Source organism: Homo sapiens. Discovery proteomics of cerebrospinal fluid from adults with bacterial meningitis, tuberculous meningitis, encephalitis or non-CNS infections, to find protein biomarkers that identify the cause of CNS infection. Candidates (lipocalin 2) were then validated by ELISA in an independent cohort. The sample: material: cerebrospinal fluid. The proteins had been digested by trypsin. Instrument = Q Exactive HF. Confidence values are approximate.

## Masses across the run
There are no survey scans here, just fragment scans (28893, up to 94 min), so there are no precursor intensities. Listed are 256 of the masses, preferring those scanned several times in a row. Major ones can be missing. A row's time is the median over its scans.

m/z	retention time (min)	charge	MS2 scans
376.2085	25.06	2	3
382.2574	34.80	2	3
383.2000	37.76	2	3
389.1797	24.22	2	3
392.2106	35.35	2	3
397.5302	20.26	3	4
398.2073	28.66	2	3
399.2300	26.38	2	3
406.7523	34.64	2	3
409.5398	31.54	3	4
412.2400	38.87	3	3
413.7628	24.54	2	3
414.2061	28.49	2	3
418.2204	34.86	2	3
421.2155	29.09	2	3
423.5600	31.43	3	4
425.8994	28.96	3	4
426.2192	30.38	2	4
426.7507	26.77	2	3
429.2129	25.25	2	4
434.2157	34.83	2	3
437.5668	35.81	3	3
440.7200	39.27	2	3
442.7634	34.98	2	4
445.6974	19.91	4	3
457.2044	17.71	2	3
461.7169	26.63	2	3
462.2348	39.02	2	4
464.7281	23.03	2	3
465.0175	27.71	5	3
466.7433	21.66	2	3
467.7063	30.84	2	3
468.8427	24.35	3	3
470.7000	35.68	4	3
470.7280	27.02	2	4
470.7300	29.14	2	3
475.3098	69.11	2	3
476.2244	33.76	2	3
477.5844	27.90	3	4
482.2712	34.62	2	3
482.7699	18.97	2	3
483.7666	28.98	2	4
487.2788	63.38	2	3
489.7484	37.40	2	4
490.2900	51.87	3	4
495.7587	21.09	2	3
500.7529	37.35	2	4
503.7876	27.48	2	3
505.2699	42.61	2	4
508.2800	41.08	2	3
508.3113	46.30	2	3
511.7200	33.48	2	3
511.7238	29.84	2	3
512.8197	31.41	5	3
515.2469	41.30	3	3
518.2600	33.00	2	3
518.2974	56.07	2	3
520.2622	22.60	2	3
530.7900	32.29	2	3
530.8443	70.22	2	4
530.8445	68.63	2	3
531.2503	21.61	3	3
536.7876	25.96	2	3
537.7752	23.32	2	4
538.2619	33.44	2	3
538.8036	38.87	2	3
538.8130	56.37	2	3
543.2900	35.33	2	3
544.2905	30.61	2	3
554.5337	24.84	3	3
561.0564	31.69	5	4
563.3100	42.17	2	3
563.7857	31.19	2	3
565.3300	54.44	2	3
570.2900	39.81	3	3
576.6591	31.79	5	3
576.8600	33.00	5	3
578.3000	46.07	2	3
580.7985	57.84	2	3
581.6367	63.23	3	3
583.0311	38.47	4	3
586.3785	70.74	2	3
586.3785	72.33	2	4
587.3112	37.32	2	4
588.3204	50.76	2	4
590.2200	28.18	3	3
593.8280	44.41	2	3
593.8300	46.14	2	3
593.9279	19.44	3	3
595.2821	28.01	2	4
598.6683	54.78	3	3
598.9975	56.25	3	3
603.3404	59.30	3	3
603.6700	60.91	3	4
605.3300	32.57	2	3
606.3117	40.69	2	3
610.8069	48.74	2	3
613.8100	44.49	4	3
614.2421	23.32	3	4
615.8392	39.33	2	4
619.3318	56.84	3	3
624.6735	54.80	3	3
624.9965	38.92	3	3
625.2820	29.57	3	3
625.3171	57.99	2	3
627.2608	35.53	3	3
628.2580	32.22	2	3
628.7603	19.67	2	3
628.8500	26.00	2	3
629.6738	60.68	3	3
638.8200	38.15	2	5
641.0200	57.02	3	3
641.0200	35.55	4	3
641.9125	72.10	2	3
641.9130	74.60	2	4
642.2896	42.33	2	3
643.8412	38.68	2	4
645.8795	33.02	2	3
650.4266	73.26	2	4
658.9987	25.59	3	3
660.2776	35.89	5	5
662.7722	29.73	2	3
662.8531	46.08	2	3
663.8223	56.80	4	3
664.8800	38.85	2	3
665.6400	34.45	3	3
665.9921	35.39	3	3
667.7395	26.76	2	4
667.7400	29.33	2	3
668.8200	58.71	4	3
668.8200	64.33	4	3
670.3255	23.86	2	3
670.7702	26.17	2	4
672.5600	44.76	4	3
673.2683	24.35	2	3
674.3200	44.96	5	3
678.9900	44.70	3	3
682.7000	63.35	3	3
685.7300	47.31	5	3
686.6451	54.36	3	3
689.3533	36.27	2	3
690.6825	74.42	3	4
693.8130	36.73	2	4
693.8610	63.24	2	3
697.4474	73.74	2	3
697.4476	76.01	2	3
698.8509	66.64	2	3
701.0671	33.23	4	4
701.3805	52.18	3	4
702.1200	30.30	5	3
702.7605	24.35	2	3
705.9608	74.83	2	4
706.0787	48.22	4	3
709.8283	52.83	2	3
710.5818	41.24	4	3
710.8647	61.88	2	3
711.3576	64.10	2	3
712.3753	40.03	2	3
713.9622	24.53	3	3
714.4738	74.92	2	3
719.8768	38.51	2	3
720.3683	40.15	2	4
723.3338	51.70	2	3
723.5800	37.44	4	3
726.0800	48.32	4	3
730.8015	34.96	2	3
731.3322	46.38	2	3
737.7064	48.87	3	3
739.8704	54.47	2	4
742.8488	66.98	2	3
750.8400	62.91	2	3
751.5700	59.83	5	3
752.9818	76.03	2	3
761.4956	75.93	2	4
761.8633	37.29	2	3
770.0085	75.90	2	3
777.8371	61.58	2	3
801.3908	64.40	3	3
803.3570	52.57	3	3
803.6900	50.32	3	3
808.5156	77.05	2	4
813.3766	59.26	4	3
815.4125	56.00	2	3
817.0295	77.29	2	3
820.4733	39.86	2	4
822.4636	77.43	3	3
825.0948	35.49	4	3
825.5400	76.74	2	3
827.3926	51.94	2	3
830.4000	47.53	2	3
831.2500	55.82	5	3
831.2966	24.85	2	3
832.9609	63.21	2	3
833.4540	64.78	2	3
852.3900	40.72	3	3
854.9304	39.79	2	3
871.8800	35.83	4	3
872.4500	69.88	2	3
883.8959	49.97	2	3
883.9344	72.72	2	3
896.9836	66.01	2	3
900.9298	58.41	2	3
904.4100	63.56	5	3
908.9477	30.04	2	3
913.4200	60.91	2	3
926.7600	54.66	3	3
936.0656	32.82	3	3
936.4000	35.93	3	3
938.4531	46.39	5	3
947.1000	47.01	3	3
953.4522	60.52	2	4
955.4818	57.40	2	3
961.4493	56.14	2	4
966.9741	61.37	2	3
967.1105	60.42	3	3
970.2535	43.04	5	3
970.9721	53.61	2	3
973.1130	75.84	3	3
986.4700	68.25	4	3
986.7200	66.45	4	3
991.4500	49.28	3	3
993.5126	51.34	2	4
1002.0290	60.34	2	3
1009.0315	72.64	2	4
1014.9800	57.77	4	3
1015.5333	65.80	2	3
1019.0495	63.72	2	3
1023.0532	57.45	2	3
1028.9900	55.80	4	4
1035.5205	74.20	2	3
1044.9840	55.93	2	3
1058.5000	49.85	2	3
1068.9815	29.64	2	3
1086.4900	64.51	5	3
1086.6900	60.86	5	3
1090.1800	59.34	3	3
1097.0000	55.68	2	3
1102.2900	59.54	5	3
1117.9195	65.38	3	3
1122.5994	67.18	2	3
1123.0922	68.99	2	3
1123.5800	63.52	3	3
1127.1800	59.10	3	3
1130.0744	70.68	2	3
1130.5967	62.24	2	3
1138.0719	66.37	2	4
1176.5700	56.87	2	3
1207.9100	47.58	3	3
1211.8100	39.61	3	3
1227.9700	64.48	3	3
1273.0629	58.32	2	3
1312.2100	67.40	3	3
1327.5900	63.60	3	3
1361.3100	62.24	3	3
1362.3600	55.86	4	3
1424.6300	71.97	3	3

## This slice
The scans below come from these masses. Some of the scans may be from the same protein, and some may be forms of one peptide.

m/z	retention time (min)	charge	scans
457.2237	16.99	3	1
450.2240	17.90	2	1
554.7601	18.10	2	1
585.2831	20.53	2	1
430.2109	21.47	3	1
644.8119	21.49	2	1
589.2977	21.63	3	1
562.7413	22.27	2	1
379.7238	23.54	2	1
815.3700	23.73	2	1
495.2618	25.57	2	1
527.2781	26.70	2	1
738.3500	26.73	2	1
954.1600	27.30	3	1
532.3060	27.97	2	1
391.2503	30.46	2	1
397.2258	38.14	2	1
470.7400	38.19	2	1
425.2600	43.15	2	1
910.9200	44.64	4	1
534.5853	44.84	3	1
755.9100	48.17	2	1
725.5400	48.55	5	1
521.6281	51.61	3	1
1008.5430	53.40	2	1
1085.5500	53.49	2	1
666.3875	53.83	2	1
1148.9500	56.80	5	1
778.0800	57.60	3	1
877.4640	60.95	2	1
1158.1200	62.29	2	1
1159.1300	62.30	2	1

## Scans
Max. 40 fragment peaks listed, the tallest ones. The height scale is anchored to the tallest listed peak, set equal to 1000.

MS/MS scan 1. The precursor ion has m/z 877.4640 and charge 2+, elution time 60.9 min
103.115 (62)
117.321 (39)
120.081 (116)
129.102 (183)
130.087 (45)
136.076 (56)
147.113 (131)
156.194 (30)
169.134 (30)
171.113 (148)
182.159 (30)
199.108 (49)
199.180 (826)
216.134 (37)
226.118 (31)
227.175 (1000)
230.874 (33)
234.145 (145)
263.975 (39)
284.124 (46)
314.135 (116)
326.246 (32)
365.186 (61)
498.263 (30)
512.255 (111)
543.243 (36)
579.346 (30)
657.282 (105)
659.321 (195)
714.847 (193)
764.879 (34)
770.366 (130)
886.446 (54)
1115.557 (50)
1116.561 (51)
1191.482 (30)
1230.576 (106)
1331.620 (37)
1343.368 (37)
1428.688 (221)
Annotated peaks: 120.081 is imm(F), 129.102 is y1-H2O, 130.087 is y1-NH3, 147.113 is y1, 171.113 is int PT-CO, 199.108 is int PT, 199.180 is a2, 216.134 is y2-H2O, 227.175 is b2, 234.145 is y2, 314.135 is int PTD, 326.246 is b3, 365.186 is y3, 512.255 is y4, 543.243 is int PTDTQ, 657.282 is int PTDTQN, 659.321 is y5, 714.847 is y12++, 886.446 is y7, 1115.557 is y9, 1116.561 is y9 13C, 1230.576 is y10, 1331.620 is y11, 1428.688 is y12
Leading candidate: IIVPTDTQNIFFMSK [0.99]
Protein: Alpha-1-antichymotrypsin (SERPINA3, P01011)

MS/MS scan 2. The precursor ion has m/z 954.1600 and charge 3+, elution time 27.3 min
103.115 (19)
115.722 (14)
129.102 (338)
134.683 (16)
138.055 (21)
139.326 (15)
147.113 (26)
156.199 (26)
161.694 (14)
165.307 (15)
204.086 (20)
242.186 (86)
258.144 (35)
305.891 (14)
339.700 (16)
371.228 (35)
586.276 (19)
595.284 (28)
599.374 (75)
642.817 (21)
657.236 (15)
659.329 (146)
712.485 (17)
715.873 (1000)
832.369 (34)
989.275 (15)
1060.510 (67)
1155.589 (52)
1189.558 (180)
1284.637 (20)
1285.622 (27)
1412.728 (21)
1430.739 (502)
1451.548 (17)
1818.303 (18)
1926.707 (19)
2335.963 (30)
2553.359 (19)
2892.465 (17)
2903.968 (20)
Annotated peaks: none made
Leading candidate: unidentified

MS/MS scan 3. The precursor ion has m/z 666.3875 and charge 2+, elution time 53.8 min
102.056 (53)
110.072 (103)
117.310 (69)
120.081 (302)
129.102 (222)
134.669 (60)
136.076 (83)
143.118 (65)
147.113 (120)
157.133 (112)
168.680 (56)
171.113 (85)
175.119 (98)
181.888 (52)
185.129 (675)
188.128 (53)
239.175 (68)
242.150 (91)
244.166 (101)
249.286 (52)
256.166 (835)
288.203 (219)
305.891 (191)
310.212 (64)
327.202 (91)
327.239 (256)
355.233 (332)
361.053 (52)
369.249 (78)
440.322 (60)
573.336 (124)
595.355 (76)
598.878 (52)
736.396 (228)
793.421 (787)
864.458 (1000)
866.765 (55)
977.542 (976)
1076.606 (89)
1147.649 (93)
Annotated peaks: 102.056 is imm(E), 136.076 is imm(Y), 143.118 is int AV-CO, 157.133 is a2, 171.113 is int AV, 175.119 is y1, 185.129 is b2, 242.150 is int AAV, 256.166 is b3, 288.203 is y2, 327.239 is a4, 355.233 is b4, 573.336 is y5, 736.396 is y6, 793.421 is y7, 864.458 is y8, 977.542 is y9, 1076.606 is y10, 1147.649 is y11
Leading candidate: LAAVLAGYGVELR [0.99]
Protein: Receptor-type tyrosine-protein phosphatase-like N (PTPRN, Q16849)

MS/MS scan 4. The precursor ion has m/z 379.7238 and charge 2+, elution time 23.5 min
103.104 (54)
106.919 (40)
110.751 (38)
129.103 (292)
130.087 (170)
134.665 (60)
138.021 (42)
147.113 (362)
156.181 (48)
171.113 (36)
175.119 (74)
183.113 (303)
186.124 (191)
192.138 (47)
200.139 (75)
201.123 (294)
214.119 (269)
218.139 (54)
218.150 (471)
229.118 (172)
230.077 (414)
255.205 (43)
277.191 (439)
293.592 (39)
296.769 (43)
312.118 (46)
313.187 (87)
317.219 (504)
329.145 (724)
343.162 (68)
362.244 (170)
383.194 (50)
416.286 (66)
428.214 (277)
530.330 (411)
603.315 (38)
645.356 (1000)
Annotated peaks: 129.103 is y1-H2O, 130.087 is y1-NH3, 147.113 is y1, 171.113 is int VA, 186.124 is int NV-CO, 200.139 is y2-H2O, 201.123 is a2, 214.119 is int NV, 218.150 is y2, 229.118 is b2, 230.077 is int DN, 313.187 is int NVV, 317.219 is y3, 329.145 is int DNV, 343.162 is b3, 416.286 is y4, 428.214 is int DNVV, 530.330 is y5, 645.356 is y6
Leading candidate: LDNVVAK [0.99]
Protein: Neuroendocrine protein 7B2 (SCG5, P05408)

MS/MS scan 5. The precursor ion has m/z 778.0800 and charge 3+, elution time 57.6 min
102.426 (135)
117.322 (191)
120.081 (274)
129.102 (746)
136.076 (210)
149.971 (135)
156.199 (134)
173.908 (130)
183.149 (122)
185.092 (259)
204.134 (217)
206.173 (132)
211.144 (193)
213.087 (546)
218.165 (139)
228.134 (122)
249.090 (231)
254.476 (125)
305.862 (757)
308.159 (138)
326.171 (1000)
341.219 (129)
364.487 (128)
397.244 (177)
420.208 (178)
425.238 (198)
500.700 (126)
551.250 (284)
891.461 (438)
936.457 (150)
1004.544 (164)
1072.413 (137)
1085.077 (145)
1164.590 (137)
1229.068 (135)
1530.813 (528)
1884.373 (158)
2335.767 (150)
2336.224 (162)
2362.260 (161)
Annotated peaks: 129.102 is y1-H2O, 183.149 is int PL-CO, 185.092 is a2, 204.134 is y2, 211.144 is int PL, 213.087 is b2, 228.134 is int IN, 249.090 is int TM(ox), 308.159 is b3-H2O, 326.171 is b3, 341.219 is int IIN, 397.244 is a4, 420.208 is y4, 425.238 is b4, 551.250 is y5, 891.461 is y8, 1004.544 is y9, 1530.813 is y15
Leading candidate: DPLVTM(ox)KPGTGTLIINIMSEGK via the M+1 peak [0.75]; else DPLVTMKP(ox)GTGTLIINIMSEGK via the M+1 peak [0.10]
Same sequence; the site is what is uncertain.
Protein: Neuronal cell adhesion molecule (NRCAM, Q92823)

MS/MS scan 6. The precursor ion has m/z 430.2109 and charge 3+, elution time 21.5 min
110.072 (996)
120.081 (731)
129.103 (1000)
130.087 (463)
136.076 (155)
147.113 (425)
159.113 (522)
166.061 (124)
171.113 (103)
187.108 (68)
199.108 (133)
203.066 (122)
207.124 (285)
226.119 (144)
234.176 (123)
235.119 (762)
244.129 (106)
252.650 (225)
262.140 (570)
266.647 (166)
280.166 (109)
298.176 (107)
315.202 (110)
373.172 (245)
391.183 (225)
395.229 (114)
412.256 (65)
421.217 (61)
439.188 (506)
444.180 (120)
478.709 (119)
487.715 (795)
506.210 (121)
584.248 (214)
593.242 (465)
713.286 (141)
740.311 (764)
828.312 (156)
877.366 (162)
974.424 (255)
Annotated peaks: 110.072 is imm(H), 120.081 is imm(F), 129.103 is y1-H2O, 130.087 is y1-NH3, 147.113 is y1, 159.113 is int SV-CO, 187.108 is int SV, 199.108 is b2-NH3, 203.066 is int SD, 207.124 is int PH-CO, 235.119 is int PH, 244.129 is y2-H2O, 262.140 is y2, 266.647 is b5-NH3++, 298.176 is b3-NH3, 315.202 is b3, 373.172 is y3-H2O, 391.183 is y3, 395.229 is b4-NH3, 412.256 is b4, 421.217 is int SVPH, 439.188 is y7++, 478.709 is y8-H2O++, 487.715 is y8++, 506.210 is y4, 584.248 is int PHFSD, 593.242 is y5, 713.286 is int PHFSDE, 740.311 is y6, 877.366 is y7, 974.424 is y8
Leading candidate: KSVPHFSDEDK [0.99]
Protein: Neuroendocrine protein 7B2 (SCG5, P05408)

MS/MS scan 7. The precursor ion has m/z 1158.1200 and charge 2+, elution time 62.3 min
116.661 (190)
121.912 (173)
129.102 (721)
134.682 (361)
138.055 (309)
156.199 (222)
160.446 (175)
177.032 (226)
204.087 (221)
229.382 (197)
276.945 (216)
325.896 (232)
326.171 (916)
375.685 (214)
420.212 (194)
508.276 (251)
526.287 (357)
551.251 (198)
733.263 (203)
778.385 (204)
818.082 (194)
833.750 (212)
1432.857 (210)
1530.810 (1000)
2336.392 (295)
Annotated peaks: 129.102 is y1-H2O, 326.171 is b3, 420.212 is y4, 508.276 is b5-H2O, 526.287 is b5, 551.251 is y5, 778.385 is y7, 1530.810 is y15
Leading candidate: DPLVTMKPGTGTLIINIMSEGK [0.90]
Protein: Neuronal cell adhesion molecule (NRCAM, Q92823)

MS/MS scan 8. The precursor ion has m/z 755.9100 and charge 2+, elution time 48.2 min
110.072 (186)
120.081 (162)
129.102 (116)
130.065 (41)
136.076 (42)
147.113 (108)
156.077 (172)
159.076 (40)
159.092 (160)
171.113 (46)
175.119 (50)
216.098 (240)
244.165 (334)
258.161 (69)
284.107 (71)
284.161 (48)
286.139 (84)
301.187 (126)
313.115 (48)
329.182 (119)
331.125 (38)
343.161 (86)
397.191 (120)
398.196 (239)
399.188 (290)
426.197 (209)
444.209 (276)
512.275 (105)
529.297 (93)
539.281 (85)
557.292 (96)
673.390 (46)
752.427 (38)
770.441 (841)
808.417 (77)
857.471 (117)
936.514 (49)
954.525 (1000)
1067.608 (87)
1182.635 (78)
Annotated peaks: 129.102 is y1-H2O, 147.113 is y1, 159.076 is b2, 171.113 is int GL, 216.098 is b3, 286.139 is int GLD, 301.187 is a4, 329.182 is b4, 343.161 is int GGLD, 426.197 is b5-H2O, 444.209 is b5, 529.297 is a6, 539.281 is b6-H2O, 557.292 is b6, 673.390 is y7, 752.427 is y8-H2O, 770.441 is y8, 857.471 is y9, 936.514 is y10-H2O, 954.525 is y10, 1067.608 is y11, 1182.635 is y12
Leading candidate: TGGLDLPSPPTGASLK [0.99]
Protein: Procollagen C-endopeptidase enhancer 1 (PCOLCE, Q15113)

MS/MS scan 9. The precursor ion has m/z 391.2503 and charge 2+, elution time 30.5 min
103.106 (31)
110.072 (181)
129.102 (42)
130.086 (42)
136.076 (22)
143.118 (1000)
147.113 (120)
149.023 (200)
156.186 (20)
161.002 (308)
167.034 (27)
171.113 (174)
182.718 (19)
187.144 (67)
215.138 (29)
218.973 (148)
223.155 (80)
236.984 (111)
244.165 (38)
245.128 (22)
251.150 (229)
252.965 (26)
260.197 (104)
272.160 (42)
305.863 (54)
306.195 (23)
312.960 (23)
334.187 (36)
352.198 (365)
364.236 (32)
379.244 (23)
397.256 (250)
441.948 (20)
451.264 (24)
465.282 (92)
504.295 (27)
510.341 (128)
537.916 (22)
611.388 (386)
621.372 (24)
Annotated peaks: 110.072 is imm(H), 129.102 is y1-H2O, 130.086 is y1-NH3, 143.118 is a2, 147.113 is y1, 171.113 is b2, 187.144 is int LT-CO, 215.138 is int LT, 223.155 is int LH-CO, 244.165 is a3, 251.150 is int LH, 260.197 is y2, 272.160 is b3, 306.195 is y5++, 334.187 is int TLH-H2O, 352.198 is int TLH, 364.236 is int LHL, 379.244 is y3-H2O, 397.256 is y3, 465.282 is int LTLH, 504.295 is b5-H2O, 510.341 is y4, 611.388 is y5
Leading candidate: GLTLHLK [0.98]
Protein: Complement C1r subcomponent (C1R, P00736)

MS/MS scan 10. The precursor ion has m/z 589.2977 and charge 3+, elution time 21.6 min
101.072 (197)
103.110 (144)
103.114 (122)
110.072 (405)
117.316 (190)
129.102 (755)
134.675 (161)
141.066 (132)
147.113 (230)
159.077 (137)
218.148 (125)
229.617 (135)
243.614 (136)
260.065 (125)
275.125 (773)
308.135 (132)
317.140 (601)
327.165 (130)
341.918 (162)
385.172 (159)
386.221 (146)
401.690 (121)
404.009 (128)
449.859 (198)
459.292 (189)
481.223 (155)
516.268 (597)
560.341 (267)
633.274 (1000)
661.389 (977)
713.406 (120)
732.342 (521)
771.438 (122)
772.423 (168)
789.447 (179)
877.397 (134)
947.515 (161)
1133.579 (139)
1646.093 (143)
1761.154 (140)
Annotated peaks: 101.072 is imm(Q), 110.072 is imm(H), 129.102 is y1-H2O, 141.066 is int GT-H2O, 147.113 is y1, 159.077 is int GT, 243.614 is b4-H2O++, 275.125 is b2, 308.135 is b5-H2O++, 317.140 is b5++, 385.172 is b3-H2O, 386.221 is y7-H2O++, 459.292 is y4, 560.341 is y5, 633.274 is b5, 661.389 is y6, 732.342 is b6, 771.438 is y7-H2O, 772.423 is y7-NH3, 789.447 is y7, 947.515 is y9
Leading candidate: HHQTEVSGTQTTAQLK [0.99]
Protein: Neuronal cell adhesion molecule (NRCAM, Q92823)

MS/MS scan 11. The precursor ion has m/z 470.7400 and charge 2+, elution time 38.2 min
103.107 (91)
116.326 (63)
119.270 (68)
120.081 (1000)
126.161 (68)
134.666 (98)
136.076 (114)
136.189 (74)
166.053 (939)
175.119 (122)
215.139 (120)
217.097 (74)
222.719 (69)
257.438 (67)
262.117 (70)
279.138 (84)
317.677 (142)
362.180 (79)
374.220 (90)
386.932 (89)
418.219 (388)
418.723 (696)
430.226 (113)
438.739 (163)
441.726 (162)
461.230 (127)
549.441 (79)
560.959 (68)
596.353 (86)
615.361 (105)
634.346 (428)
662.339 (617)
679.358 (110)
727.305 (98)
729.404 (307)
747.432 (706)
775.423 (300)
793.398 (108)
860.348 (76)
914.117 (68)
Annotated peaks: 120.081 is imm(F), 166.053 is y1, 215.139 is y2-CH4SO, 262.117 is b2, 279.138 is y2, 418.219 is b3, 438.739 is p-CH4SO++, 615.361 is y5-CH4SO, 634.346 is a5, 662.339 is b5, 679.358 is y5, 729.404 is y6-CH4SO, 747.432 is a6, 775.423 is b6, 793.398 is y6
Leading candidate: FNRPFLM(ox) [0.98]
Protein: Alpha-1-antichymotrypsin (SERPINA3, P01011) (or a close relative)

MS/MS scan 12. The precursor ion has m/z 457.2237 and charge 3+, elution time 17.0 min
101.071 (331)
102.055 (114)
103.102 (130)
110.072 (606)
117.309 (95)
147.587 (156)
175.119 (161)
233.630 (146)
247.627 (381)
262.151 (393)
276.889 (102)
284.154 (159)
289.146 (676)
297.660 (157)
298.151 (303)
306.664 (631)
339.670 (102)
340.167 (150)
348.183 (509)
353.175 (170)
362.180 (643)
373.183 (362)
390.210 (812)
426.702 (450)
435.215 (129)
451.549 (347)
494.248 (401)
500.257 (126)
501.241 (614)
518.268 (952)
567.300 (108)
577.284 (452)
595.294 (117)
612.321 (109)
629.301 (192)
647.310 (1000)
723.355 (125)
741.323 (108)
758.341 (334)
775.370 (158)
Annotated peaks: 101.071 is imm(Q), 102.055 is imm(E), 110.072 is imm(H), 147.587 is b2++, 175.119 is y1, 247.627 is b4++, 262.151 is y2, 289.146 is b5-H2O++, 298.151 is b5++, 353.175 is b6-H2O++, 362.180 is b6++, 373.183 is y3-NH3, 390.210 is y3, 426.702 is b7++, 451.549 is p-NH3+++, 494.248 is b4, 500.257 is y4-H2O, 501.241 is y4-NH3, 518.268 is y4, 567.300 is a5, 577.284 is b5-H2O, 595.294 is b5, 629.301 is y5-H2O, 647.310 is y5, 723.355 is b6, 758.341 is y6-NH3, 775.370 is y6
Leading candidate: HRAETQEQQSR [0.99]
Protein: G-protein coupled receptor 37-like 1 (GPR37L1, O60883)

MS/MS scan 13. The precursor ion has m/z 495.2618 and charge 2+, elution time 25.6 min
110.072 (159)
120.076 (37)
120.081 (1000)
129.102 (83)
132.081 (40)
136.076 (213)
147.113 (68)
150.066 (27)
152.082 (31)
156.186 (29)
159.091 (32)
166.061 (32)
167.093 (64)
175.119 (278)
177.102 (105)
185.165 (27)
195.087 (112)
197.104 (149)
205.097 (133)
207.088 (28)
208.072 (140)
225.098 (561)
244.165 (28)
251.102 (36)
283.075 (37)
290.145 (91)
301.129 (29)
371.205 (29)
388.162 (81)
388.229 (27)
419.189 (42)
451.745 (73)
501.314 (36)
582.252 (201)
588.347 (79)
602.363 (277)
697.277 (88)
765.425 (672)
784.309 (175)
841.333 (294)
Annotated peaks: 110.072 is imm(H), 136.076 is imm(Y), 175.119 is y1, 197.104 is a2, 207.088 is b2-H2O, 225.098 is b2, 301.129 is int HY, 371.205 is y3-NH3, 388.162 is b3, 388.229 is y3, 451.745 is y7++, 501.314 is y4, 602.363 is y5, 765.425 is y6
Leading candidate: SHYTLNVR [0.99]
Protein: Neuronal cell adhesion molecule (NRCAM, Q92823)

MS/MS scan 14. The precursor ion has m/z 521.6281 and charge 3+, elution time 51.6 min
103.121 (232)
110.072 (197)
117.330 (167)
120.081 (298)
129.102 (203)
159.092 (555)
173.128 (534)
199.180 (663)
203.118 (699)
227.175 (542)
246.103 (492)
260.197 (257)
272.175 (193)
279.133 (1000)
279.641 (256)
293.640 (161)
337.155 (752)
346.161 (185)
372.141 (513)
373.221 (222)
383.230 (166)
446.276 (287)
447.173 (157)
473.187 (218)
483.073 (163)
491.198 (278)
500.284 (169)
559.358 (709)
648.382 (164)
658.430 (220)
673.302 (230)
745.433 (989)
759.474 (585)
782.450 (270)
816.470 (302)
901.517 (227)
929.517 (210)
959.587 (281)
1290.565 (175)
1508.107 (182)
Annotated peaks: 110.072 is imm(H), 129.102 is y1-H2O, 159.092 is imm(W), 246.103 is b4++, 260.197 is y2, 293.640 is b5-H2O++, 337.155 is b6-H2O++, 346.161 is b6++, 372.141 is b3-H2O, 446.276 is y3, 473.187 is b4-H2O, 491.198 is b4, 500.284 is int TVLW, 559.358 is y4, 658.430 is y5, 673.302 is b6-H2O, 759.474 is y6, 959.587 is y8
Leading candidate: HDHTLSLTVLWLK [0.99]
Protein: Neuronal cell adhesion molecule (NRCAM, Q92823)

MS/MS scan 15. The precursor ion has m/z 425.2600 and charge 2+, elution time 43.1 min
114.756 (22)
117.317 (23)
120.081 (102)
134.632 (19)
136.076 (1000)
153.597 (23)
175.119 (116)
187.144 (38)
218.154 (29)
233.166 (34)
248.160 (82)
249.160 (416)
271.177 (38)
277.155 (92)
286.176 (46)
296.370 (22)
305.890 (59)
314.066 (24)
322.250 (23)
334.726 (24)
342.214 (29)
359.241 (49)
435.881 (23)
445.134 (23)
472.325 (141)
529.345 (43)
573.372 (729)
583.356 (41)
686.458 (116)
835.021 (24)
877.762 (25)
Annotated peaks: 136.076 is imm(Y), 175.119 is y1, 249.160 is a2, 271.177 is y2-NH3, 277.155 is b2, 286.176 is int TLA, 334.726 is y6-H2O++, 342.214 is y3-NH3, 359.241 is y3, 472.325 is y4, 573.372 is y5, 686.458 is y6
Leading candidate: YLTLAIR [0.90]
Protein: Repulsive guidance molecule B (RGMB, Q6NW40)

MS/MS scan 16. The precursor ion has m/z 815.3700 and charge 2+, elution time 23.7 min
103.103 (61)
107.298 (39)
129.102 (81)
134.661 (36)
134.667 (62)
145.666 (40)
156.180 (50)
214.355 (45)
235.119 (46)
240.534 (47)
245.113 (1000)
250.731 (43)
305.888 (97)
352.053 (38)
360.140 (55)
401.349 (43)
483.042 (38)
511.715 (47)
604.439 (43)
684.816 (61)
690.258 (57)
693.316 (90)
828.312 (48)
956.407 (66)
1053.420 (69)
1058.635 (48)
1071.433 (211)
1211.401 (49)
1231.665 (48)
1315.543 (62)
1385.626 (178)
Annotated peaks: 235.119 is int PH, 245.113 is y2, 360.140 is y3, 693.316 is b12++, 1315.543 is y11, 1385.626 is b12
Leading candidate: KSVPHFSDEDKDPE [0.60]
Protein: Neuroendocrine protein 7B2 (SCG5, P05408), if the peptide is right

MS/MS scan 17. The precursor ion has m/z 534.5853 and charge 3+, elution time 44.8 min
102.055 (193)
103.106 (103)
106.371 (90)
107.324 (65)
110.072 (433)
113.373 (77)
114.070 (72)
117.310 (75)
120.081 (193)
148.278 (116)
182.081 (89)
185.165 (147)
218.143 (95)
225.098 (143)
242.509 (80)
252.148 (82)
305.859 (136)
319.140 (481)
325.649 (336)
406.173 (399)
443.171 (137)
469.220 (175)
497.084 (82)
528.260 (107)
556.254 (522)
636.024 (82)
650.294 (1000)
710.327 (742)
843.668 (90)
Annotated peaks: 102.055 is imm(E), 110.072 is imm(H), 120.081 is imm(F), 182.081 is y1, 225.098 is int SH, 319.140 is y2, 325.649 is y5++, 406.173 is y3, 443.171 is b4, 469.220 is int PFSH, 528.260 is a5, 556.254 is b5, 650.294 is y5, 710.327 is b7
Leading candidate: THGM(ox)LPGLEPFSHY [0.95]; else TH(ox)GMLPGLEPFSHY [0.05]
Same sequence; the site is what is uncertain.
Protein: Neuronal cell adhesion molecule (NRCAM, Q92823)

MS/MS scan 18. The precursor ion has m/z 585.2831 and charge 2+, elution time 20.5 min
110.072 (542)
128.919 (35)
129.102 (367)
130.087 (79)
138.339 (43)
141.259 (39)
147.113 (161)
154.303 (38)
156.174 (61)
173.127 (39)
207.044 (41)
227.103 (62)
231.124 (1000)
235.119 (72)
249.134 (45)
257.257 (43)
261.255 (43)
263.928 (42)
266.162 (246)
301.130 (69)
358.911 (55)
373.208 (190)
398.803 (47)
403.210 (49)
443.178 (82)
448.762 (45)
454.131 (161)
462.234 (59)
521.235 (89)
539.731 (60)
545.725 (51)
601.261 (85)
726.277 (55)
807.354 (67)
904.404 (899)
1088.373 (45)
Annotated peaks: 110.072 is imm(H), 129.102 is y1-H2O, 130.087 is y1-NH3, 147.113 is y1, 235.119 is int HP, 249.134 is b2-NH3, 266.162 is b2, 443.178 is int PTED, 462.234 is y3, 521.235 is y8++, 807.354 is y6, 904.404 is y7
Leading candidate: KHPTEDWEK [0.99]
Protein: Neurocan core protein (NCAN, O14594)

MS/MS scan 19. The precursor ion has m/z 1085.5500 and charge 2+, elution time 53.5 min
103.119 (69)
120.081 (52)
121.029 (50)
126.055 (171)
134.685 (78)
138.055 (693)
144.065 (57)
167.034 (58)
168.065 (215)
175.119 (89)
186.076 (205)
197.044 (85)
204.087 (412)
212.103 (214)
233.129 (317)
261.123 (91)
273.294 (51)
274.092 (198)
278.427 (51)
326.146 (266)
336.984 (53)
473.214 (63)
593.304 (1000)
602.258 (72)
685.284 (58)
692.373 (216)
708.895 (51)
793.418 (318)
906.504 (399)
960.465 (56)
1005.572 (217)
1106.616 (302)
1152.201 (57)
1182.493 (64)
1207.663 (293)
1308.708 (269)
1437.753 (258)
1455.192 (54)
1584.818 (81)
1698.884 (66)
Annotated peaks: 120.081 is imm(F), 175.119 is y1, 212.103 is int PN, 233.129 is a2, 261.123 is b2, 326.146 is int PNN, 473.214 is int PNNF, 593.304 is y5, 602.258 is int PNNFE, 692.373 is y6, 793.418 is y7, 906.504 is y8, 1005.572 is y9, 1106.616 is y10, 1207.663 is y11, 1308.708 is y12, 1437.753 is y13, 1584.818 is y14, 1698.884 is y15
Leading candidate: PYPNNFETTTVITVPTGYR [0.99]
Protein: Complement C1r subcomponent (C1R, P00736)

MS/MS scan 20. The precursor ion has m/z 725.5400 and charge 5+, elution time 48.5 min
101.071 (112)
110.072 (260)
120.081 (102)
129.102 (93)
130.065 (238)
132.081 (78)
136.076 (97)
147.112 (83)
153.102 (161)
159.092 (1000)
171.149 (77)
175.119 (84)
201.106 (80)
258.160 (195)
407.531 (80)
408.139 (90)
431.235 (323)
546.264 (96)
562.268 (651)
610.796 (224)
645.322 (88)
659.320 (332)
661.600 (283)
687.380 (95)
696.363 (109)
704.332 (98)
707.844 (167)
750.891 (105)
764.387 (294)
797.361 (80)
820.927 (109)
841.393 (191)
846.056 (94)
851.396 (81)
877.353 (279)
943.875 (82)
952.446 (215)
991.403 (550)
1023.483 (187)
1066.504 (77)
Annotated peaks: 101.071 is imm(Q), 110.072 is imm(H), 120.081 is imm(F), 175.119 is y1, 407.531 is b12+++, 431.235 is y4, 546.264 is y5, 562.268 is b11++, 610.796 is b12++, 659.320 is b13++, 704.332 is y7, 707.844 is b14++, 764.387 is b15++, 820.927 is b16++, 841.393 is b8, 851.396 is y8, 943.875 is y18++, 952.446 is y9, 1023.483 is y10, 1066.504 is b10
Leading candidate: DHSHGPPLPQGPPPLLPMSCSSCQHATFGTN[+0.9840]GAQR [0.90]
Protein: Histidine-rich glycoprotein (HRG, P04196)

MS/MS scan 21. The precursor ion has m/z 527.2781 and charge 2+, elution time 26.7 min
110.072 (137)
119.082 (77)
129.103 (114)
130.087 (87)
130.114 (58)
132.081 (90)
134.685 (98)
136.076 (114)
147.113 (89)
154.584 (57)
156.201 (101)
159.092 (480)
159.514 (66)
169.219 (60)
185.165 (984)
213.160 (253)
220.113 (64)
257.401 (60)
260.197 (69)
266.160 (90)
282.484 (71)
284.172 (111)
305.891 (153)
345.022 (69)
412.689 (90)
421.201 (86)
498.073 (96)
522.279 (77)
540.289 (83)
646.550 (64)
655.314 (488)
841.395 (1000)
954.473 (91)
Annotated peaks: 110.072 is imm(H), 129.103 is y1-H2O, 130.087 is y1-NH3, 147.113 is y1, 159.092 is imm(W), 185.165 is a2, 213.160 is b2, 266.160 is y2-H2O, 284.172 is y2, 412.689 is y6-NH3++, 421.201 is y6++, 522.279 is y4-H2O, 540.289 is y4, 655.314 is y5, 841.395 is y6, 954.473 is y7
Leading candidate: VLWDQQHK [0.99]
Protein: Plasma protease C1 inhibitor (SERPING1, P05155)

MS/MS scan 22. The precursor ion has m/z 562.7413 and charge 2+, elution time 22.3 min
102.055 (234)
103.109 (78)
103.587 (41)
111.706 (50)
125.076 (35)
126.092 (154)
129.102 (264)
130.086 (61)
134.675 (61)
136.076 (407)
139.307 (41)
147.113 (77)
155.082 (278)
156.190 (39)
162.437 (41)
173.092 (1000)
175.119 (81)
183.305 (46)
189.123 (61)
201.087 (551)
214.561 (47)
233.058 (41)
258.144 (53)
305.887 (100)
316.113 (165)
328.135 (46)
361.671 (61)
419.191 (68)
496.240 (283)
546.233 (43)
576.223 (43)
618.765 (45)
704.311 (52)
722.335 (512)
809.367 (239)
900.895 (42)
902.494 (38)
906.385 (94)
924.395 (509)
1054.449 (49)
Annotated peaks: 102.055 is imm(E), 129.102 is y1-H2O, 130.086 is y1-NH3, 136.076 is imm(Y), 147.113 is y1, 173.092 is a2, 201.087 is b2, 258.144 is y2-H2O, 316.113 is b3, 361.671 is y6++, 496.240 is y4, 722.335 is y6, 809.367 is y7, 906.385 is y8-H2O, 924.395 is y8
Leading candidate: AEDSPEGYEK [0.99]
Protein: Receptor-type tyrosine-protein phosphatase-like N (PTPRN, Q16849)

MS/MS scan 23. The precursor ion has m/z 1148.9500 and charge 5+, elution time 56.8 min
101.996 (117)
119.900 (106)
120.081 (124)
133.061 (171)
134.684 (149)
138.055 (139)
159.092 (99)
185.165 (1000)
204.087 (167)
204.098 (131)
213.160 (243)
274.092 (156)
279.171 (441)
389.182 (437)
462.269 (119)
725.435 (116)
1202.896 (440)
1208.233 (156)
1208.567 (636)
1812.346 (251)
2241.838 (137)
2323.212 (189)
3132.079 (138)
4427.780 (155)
Annotated peaks: none made
Leading candidate: unknown

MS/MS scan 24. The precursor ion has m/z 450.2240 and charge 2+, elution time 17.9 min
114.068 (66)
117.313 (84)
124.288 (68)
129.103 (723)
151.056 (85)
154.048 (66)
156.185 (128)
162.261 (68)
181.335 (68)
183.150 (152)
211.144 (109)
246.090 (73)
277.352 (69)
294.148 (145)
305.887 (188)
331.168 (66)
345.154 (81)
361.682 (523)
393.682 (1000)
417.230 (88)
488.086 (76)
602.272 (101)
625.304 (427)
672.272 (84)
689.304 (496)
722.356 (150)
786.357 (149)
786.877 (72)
Annotated peaks: 129.103 is y1-H2O, 183.150 is a2, 211.144 is b2, 294.148 is y2, 345.154 is y6++, 361.682 is y7-CH4SO++, 393.682 is y7++, 602.272 is y5, 625.304 is y6-CH4SO, 672.272 is y6-NH3, 689.304 is y6, 722.356 is y7-CH4SO, 786.357 is y7
Leading candidate: LPSGNHM(ox)K [0.98]
Protein: Cell surface glycoprotein MUC18 (MCAM, P43121)

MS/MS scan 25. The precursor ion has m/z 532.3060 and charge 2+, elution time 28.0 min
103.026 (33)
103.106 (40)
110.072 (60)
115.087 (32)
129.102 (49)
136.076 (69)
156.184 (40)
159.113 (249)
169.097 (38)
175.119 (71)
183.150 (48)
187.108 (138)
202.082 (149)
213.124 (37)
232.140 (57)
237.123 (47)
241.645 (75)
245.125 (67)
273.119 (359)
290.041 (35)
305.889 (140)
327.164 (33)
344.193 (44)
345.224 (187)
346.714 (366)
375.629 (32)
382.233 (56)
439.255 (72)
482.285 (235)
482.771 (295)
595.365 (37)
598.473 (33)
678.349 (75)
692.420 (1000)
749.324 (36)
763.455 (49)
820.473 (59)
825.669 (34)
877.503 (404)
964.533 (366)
Annotated peaks: 110.072 is imm(H), 159.113 is a2, 169.097 is b2-H2O, 175.119 is y1, 187.108 is b2, 202.082 is int SGG, 232.140 is y2, 273.119 is int SGGA, 345.224 is y3, 346.714 is y6++, 382.233 is y7++, 439.255 is y9++, 482.285 is y4, 482.771 is y10++, 595.365 is y5, 692.420 is y6, 763.455 is y7, 820.473 is y8, 877.503 is y9, 964.533 is y10
Leading candidate: VSGGAPLHLGR [0.99]
Protein: G-protein coupled receptor 37-like 1 (GPR37L1, O60883)

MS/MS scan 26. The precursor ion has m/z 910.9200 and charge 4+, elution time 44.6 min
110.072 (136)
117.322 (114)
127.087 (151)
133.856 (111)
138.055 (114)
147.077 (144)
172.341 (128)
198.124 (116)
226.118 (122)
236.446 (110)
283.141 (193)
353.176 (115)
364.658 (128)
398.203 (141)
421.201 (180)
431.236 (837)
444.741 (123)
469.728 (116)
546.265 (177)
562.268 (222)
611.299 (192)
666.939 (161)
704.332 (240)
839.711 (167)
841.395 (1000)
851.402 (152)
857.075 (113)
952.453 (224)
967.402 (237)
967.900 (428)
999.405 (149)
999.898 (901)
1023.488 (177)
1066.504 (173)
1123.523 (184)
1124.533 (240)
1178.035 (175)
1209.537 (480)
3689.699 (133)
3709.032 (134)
Annotated peaks: 110.072 is imm(H), 198.124 is int PQ-CO, 226.118 is int PQ, 283.141 is int PQG, 364.658 is b7++, 421.201 is b8++, 431.236 is y4, 469.728 is b9++, 546.265 is y5, 562.268 is b11++, 704.332 is y7, 839.711 is y24+++, 841.395 is b8, 851.402 is y8, 952.453 is y9, 1023.488 is y10, 1066.504 is b10, 1123.523 is b11, 1124.533 is b11 13C
Leading candidate: DHSHGPPLPQGPPPLLPM[+15.9949]SCSSCQHATFGTN[+0.9840]GAQR via the M+1 peak [0.90]
Protein: Histidine-rich glycoprotein (HRG, P04196)

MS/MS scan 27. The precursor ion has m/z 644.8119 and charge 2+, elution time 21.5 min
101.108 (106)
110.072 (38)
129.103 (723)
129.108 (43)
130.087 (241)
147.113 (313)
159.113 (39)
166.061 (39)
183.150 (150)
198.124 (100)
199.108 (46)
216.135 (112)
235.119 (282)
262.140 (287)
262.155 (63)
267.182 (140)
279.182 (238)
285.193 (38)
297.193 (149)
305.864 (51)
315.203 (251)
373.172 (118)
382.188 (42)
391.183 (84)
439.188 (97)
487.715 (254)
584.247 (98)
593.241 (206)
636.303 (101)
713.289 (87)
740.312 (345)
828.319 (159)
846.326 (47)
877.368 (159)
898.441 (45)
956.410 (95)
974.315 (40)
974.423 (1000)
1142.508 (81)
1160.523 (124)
Same neutral mass as scan 6, at another charge and at about the same time. Recurring here: scan 6's y2, y3, y5, y6, y7, y7++, y8 and y8++.
Annotated peaks: 101.108 is a1, 110.072 is imm(H), 129.103 is y1-H2O, 130.087 is y1-NH3, 147.113 is y1, 198.124 is b2-H2O, 199.108 is b2-NH3, 216.135 is b2, 235.119 is int PH, 262.140 is y2, 297.193 is b3-H2O, 315.203 is b3, 373.172 is y3-H2O, 382.188 is int PHF, 391.183 is y3, 439.188 is y7++, 487.715 is y8++, 584.247 is int PHFSD, 593.241 is y5, 636.303 is p-NH3++, 713.289 is int PHFSDE, 740.312 is y6, 877.368 is y7, 898.441 is b8, 956.410 is y8-H2O, 974.423 is y8, 1142.508 is b10, 1160.523 is y10
Leading candidate: KSVPHFSDEDK [0.99]
Protein: Neuroendocrine protein 7B2 (SCG5, P05408)

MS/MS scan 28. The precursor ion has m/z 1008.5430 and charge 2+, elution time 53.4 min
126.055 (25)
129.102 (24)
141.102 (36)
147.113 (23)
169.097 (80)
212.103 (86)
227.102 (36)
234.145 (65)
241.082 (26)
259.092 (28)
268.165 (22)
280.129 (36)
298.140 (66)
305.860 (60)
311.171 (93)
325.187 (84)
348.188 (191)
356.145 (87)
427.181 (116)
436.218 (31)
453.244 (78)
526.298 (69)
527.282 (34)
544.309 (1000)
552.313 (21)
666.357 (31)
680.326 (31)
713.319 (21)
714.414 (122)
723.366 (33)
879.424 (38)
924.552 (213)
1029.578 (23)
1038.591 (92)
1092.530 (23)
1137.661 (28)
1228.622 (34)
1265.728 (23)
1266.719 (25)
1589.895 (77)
Annotated peaks: 129.102 is y1-H2O, 141.102 is a2, 147.113 is y1, 169.097 is b2, 212.103 is int PN, 227.102 is int PE, 234.145 is y2, 241.082 is int EE-H2O, 259.092 is int EE, 268.165 is int PLG, 280.129 is b3-H2O, 298.140 is b3, 311.171 is int VNP, 325.187 is int PNI, 348.188 is y3, 356.145 is int PEE, 427.181 is b4, 453.244 is int PNIQ, 526.298 is y5-H2O, 527.282 is y5-NH3, 544.309 is y5, 552.313 is int PNIQV, 666.357 is int PNIQVN, 680.326 is int PEEPNI, 714.414 is y7, 879.424 is b8, 924.552 is y9, 1038.591 is y10, 1092.530 is b10, 1137.661 is y11, 1265.728 is y12, 1589.895 is y15
Leading candidate: APEEPNIQVNPLGIPVNSK [0.99]
Protein: Cell surface glycoprotein MUC18 (MCAM, P43121)

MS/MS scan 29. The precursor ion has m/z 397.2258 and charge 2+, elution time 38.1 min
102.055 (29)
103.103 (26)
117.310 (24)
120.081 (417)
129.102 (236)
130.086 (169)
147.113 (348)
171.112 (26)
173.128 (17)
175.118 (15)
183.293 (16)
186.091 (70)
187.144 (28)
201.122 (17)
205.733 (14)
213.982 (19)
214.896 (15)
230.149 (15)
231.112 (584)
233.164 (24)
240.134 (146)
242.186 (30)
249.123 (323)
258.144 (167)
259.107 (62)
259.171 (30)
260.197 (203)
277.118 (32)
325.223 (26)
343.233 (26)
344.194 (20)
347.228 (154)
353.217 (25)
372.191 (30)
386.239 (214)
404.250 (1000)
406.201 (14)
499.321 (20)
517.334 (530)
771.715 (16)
Annotated peaks: 102.055 is a1, 120.081 is imm(F), 129.102 is y1-H2O, 130.086 is y1-NH3, 147.113 is y1, 171.112 is int LG, 173.128 is int SL-CO, 201.122 is int SL, 240.134 is int LGS-H2O, 242.186 is y2-H2O, 249.123 is a2, 258.144 is int LGS, 259.107 is b2-H2O, 259.171 is y5++, 260.197 is y2, 277.118 is b2, 347.228 is y3, 372.191 is b3-H2O, 386.239 is y4-H2O, 404.250 is y4, 499.321 is y5-H2O, 517.334 is y5
Leading candidate: EFLGSLK [0.99]
Protein: Augurin (ECRG4, Q9H1Z8)

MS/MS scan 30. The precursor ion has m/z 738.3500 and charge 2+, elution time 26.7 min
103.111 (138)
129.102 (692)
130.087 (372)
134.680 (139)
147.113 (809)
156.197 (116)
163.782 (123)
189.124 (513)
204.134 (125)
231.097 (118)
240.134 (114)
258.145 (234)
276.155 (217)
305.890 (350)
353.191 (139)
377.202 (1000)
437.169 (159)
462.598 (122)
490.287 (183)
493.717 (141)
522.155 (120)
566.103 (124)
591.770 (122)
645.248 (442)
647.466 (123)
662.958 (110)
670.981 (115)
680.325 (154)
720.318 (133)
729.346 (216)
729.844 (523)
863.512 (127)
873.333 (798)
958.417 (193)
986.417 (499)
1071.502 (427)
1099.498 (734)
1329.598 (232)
Annotated peaks: 129.102 is y1-H2O, 130.087 is y1-NH3, 147.113 is y1, 231.097 is int TE, 258.145 is y2-H2O, 276.155 is y2, 377.202 is y3, 437.169 is b7++, 490.287 is y4, 493.717 is b8++, 591.770 is b10-H2O++, 645.248 is b5, 729.346 is p-H2O++, 729.844 is p-NH3++, 873.333 is b7, 958.417 is a8, 986.417 is b8, 1071.502 is a9, 1099.498 is b9, 1329.598 is b11
Leading candidate: ERDEDNNLLTEK [0.99]
Protein: SPARC (SPARC, P09486)

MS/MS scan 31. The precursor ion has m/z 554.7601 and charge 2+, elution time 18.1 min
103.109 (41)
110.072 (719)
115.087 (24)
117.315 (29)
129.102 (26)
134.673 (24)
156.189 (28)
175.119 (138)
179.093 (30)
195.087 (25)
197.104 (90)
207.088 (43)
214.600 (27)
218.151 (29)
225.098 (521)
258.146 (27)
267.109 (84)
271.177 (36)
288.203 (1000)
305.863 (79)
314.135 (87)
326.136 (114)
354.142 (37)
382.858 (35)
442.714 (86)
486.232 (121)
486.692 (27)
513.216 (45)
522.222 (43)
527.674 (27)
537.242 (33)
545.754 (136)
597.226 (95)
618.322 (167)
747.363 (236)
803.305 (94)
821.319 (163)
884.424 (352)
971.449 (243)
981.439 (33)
Annotated peaks: 110.072 is imm(H), 175.119 is y1, 197.104 is a2, 207.088 is b2-H2O, 225.098 is b2, 267.109 is int HE, 271.177 is y2-NH3, 288.203 is y2, 354.142 is int SHE, 442.714 is y7++, 486.232 is y8++, 545.754 is p-H2O++, 618.322 is y5, 747.363 is y6, 803.305 is b7-H2O, 821.319 is b7, 884.424 is y7, 971.449 is y8
Leading candidate: HSHESQDLR [0.99]
Protein: Histidine-rich glycoprotein (HRG, P04196)

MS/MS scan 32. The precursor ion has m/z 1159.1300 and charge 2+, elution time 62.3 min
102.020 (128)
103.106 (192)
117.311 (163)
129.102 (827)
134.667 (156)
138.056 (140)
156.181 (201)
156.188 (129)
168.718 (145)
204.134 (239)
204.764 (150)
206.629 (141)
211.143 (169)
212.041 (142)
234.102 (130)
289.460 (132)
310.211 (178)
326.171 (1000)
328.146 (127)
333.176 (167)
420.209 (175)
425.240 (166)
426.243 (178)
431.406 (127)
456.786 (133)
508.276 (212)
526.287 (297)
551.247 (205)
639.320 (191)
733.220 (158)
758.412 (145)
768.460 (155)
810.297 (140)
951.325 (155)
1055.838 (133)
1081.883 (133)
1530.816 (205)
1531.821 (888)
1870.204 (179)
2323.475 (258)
Annotated peaks: 129.102 is y1-H2O, 204.134 is y2, 310.211 is int PLV, 326.171 is b3, 333.176 is y3, 420.209 is y4, 425.240 is b4, 508.276 is b5-H2O, 526.287 is b5, 551.247 is y5, 639.320 is b6-H2O, 1530.816 is y15, 1531.821 is y15 13C
Leading candidate: DPLVTMKPGTGTLIINIMSEGK via the M+2 peak [0.85]
Protein: Neuronal cell adhesion molecule (NRCAM, Q92823)

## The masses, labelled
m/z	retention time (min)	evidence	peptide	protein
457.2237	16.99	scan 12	HRAETQEQQSR	GPR37L1
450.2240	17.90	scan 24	LPSGNHM(ox)K	MCAM
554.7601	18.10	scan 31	HSHESQDLR	HRG
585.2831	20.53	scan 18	KHPTEDWEK	NCAN
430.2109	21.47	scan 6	KSVPHFSDEDK	SCG5
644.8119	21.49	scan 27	KSVPHFSDEDK	SCG5
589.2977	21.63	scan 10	HHQTEVSGTQTTAQLK	NRCAM
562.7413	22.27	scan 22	AEDSPEGYEK	PTPRN
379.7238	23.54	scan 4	LDNVVAK	SCG5
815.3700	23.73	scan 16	KSVPHFSDEDKDPE (uncertain)	SCG5, if the peptide is right
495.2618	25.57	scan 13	SHYTLNVR	NRCAM
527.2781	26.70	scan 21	VLWDQQHK	SERPING1
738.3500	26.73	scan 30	ERDEDNNLLTEK	SPARC
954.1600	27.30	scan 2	unknown	-
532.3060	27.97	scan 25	VSGGAPLHLGR	GPR37L1
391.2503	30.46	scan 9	GLTLHLK	C1R
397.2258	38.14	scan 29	EFLGSLK	ECRG4
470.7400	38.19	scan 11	FNRPFLM(ox)	SERPINA3 (or a close relative)
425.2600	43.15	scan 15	YLTLAIR	RGMB
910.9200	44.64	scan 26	DHSHGPPLPQGPPPLLPM[+15.9949]SCSSCQHATFGTN[+0.9840]GAQR via the M+1 peak	HRG
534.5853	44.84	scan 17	THGM(ox)LPGLEPFSHY (site uncertain)	NRCAM
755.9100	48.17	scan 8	TGGLDLPSPPTGASLK	PCOLCE
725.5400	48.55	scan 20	DHSHGPPLPQGPPPLLPMSCSSCQHATFGTN[+0.9840]GAQR	HRG
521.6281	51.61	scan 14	HDHTLSLTVLWLK	NRCAM
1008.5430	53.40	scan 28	APEEPNIQVNPLGIPVNSK	MCAM
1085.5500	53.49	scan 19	PYPNNFETTTVITVPTGYR	C1R
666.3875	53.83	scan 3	LAAVLAGYGVELR	PTPRN
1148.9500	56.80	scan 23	unknown	-
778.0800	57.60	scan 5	DPLVTM(ox)KPGTGTLIINIMSEGK via the M+1 peak (site uncertain)	NRCAM
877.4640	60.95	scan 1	IIVPTDTQNIFFMSK	SERPINA3
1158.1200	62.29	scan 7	DPLVTMKPGTGTLIINIMSEGK	NRCAM
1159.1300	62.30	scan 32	DPLVTMKPGTGTLIINIMSEGK via the M+2 peak	NRCAM

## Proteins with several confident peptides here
- Scans 1 and 11: 2 peptides of Alpha-1-antichymotrypsin (SERPINA3, P01011). These scans cover residues 395-416 of its 423 residues. 1 of the peptides could also come from a close relative.
- Scans 3 and 22: 2 peptides of Receptor-type tyrosine-protein phosphatase-like N (PTPRN, Q16849). These scans cover residues 305-314 and 338-350 of its 979 residues.
- Scans 4, 6 and 27: 2 peptides of Neuroendocrine protein 7B2 (SCG5, P05408). These scans cover residues 192-209 of its 212 residues. Scan 16 may belong here too.
- Scans 5, 7, 10, 13, 14, 17 and 32: 5 peptides of Neuronal cell adhesion molecule (NRCAM, Q92823). These scans cover residues 92-113, 571-583, 695-710 and 911-929 of its 1304 residues.
- Scans 9 and 19: 2 peptides of Complement C1r subcomponent (C1R, P00736). These scans cover residues 37-55 and 229-235 of its 705 residues.
- Scans 12 and 25: 2 peptides of G-protein coupled receptor 37-like 1 (GPR37L1, O60883). These scans cover residues 22-43 of its 481 residues.
- Scans 20, 26 and 31: 2 peptides of Histidine-rich glycoprotein (HRG, P04196). These scans cover residues 112-120 and 305-339 of its 525 residues.
- Scans 24 and 28: 2 peptides of Cell surface glycoprotein MUC18 (MCAM, P43121). These scans cover residues 135-153 and 229-236 of its 646 residues.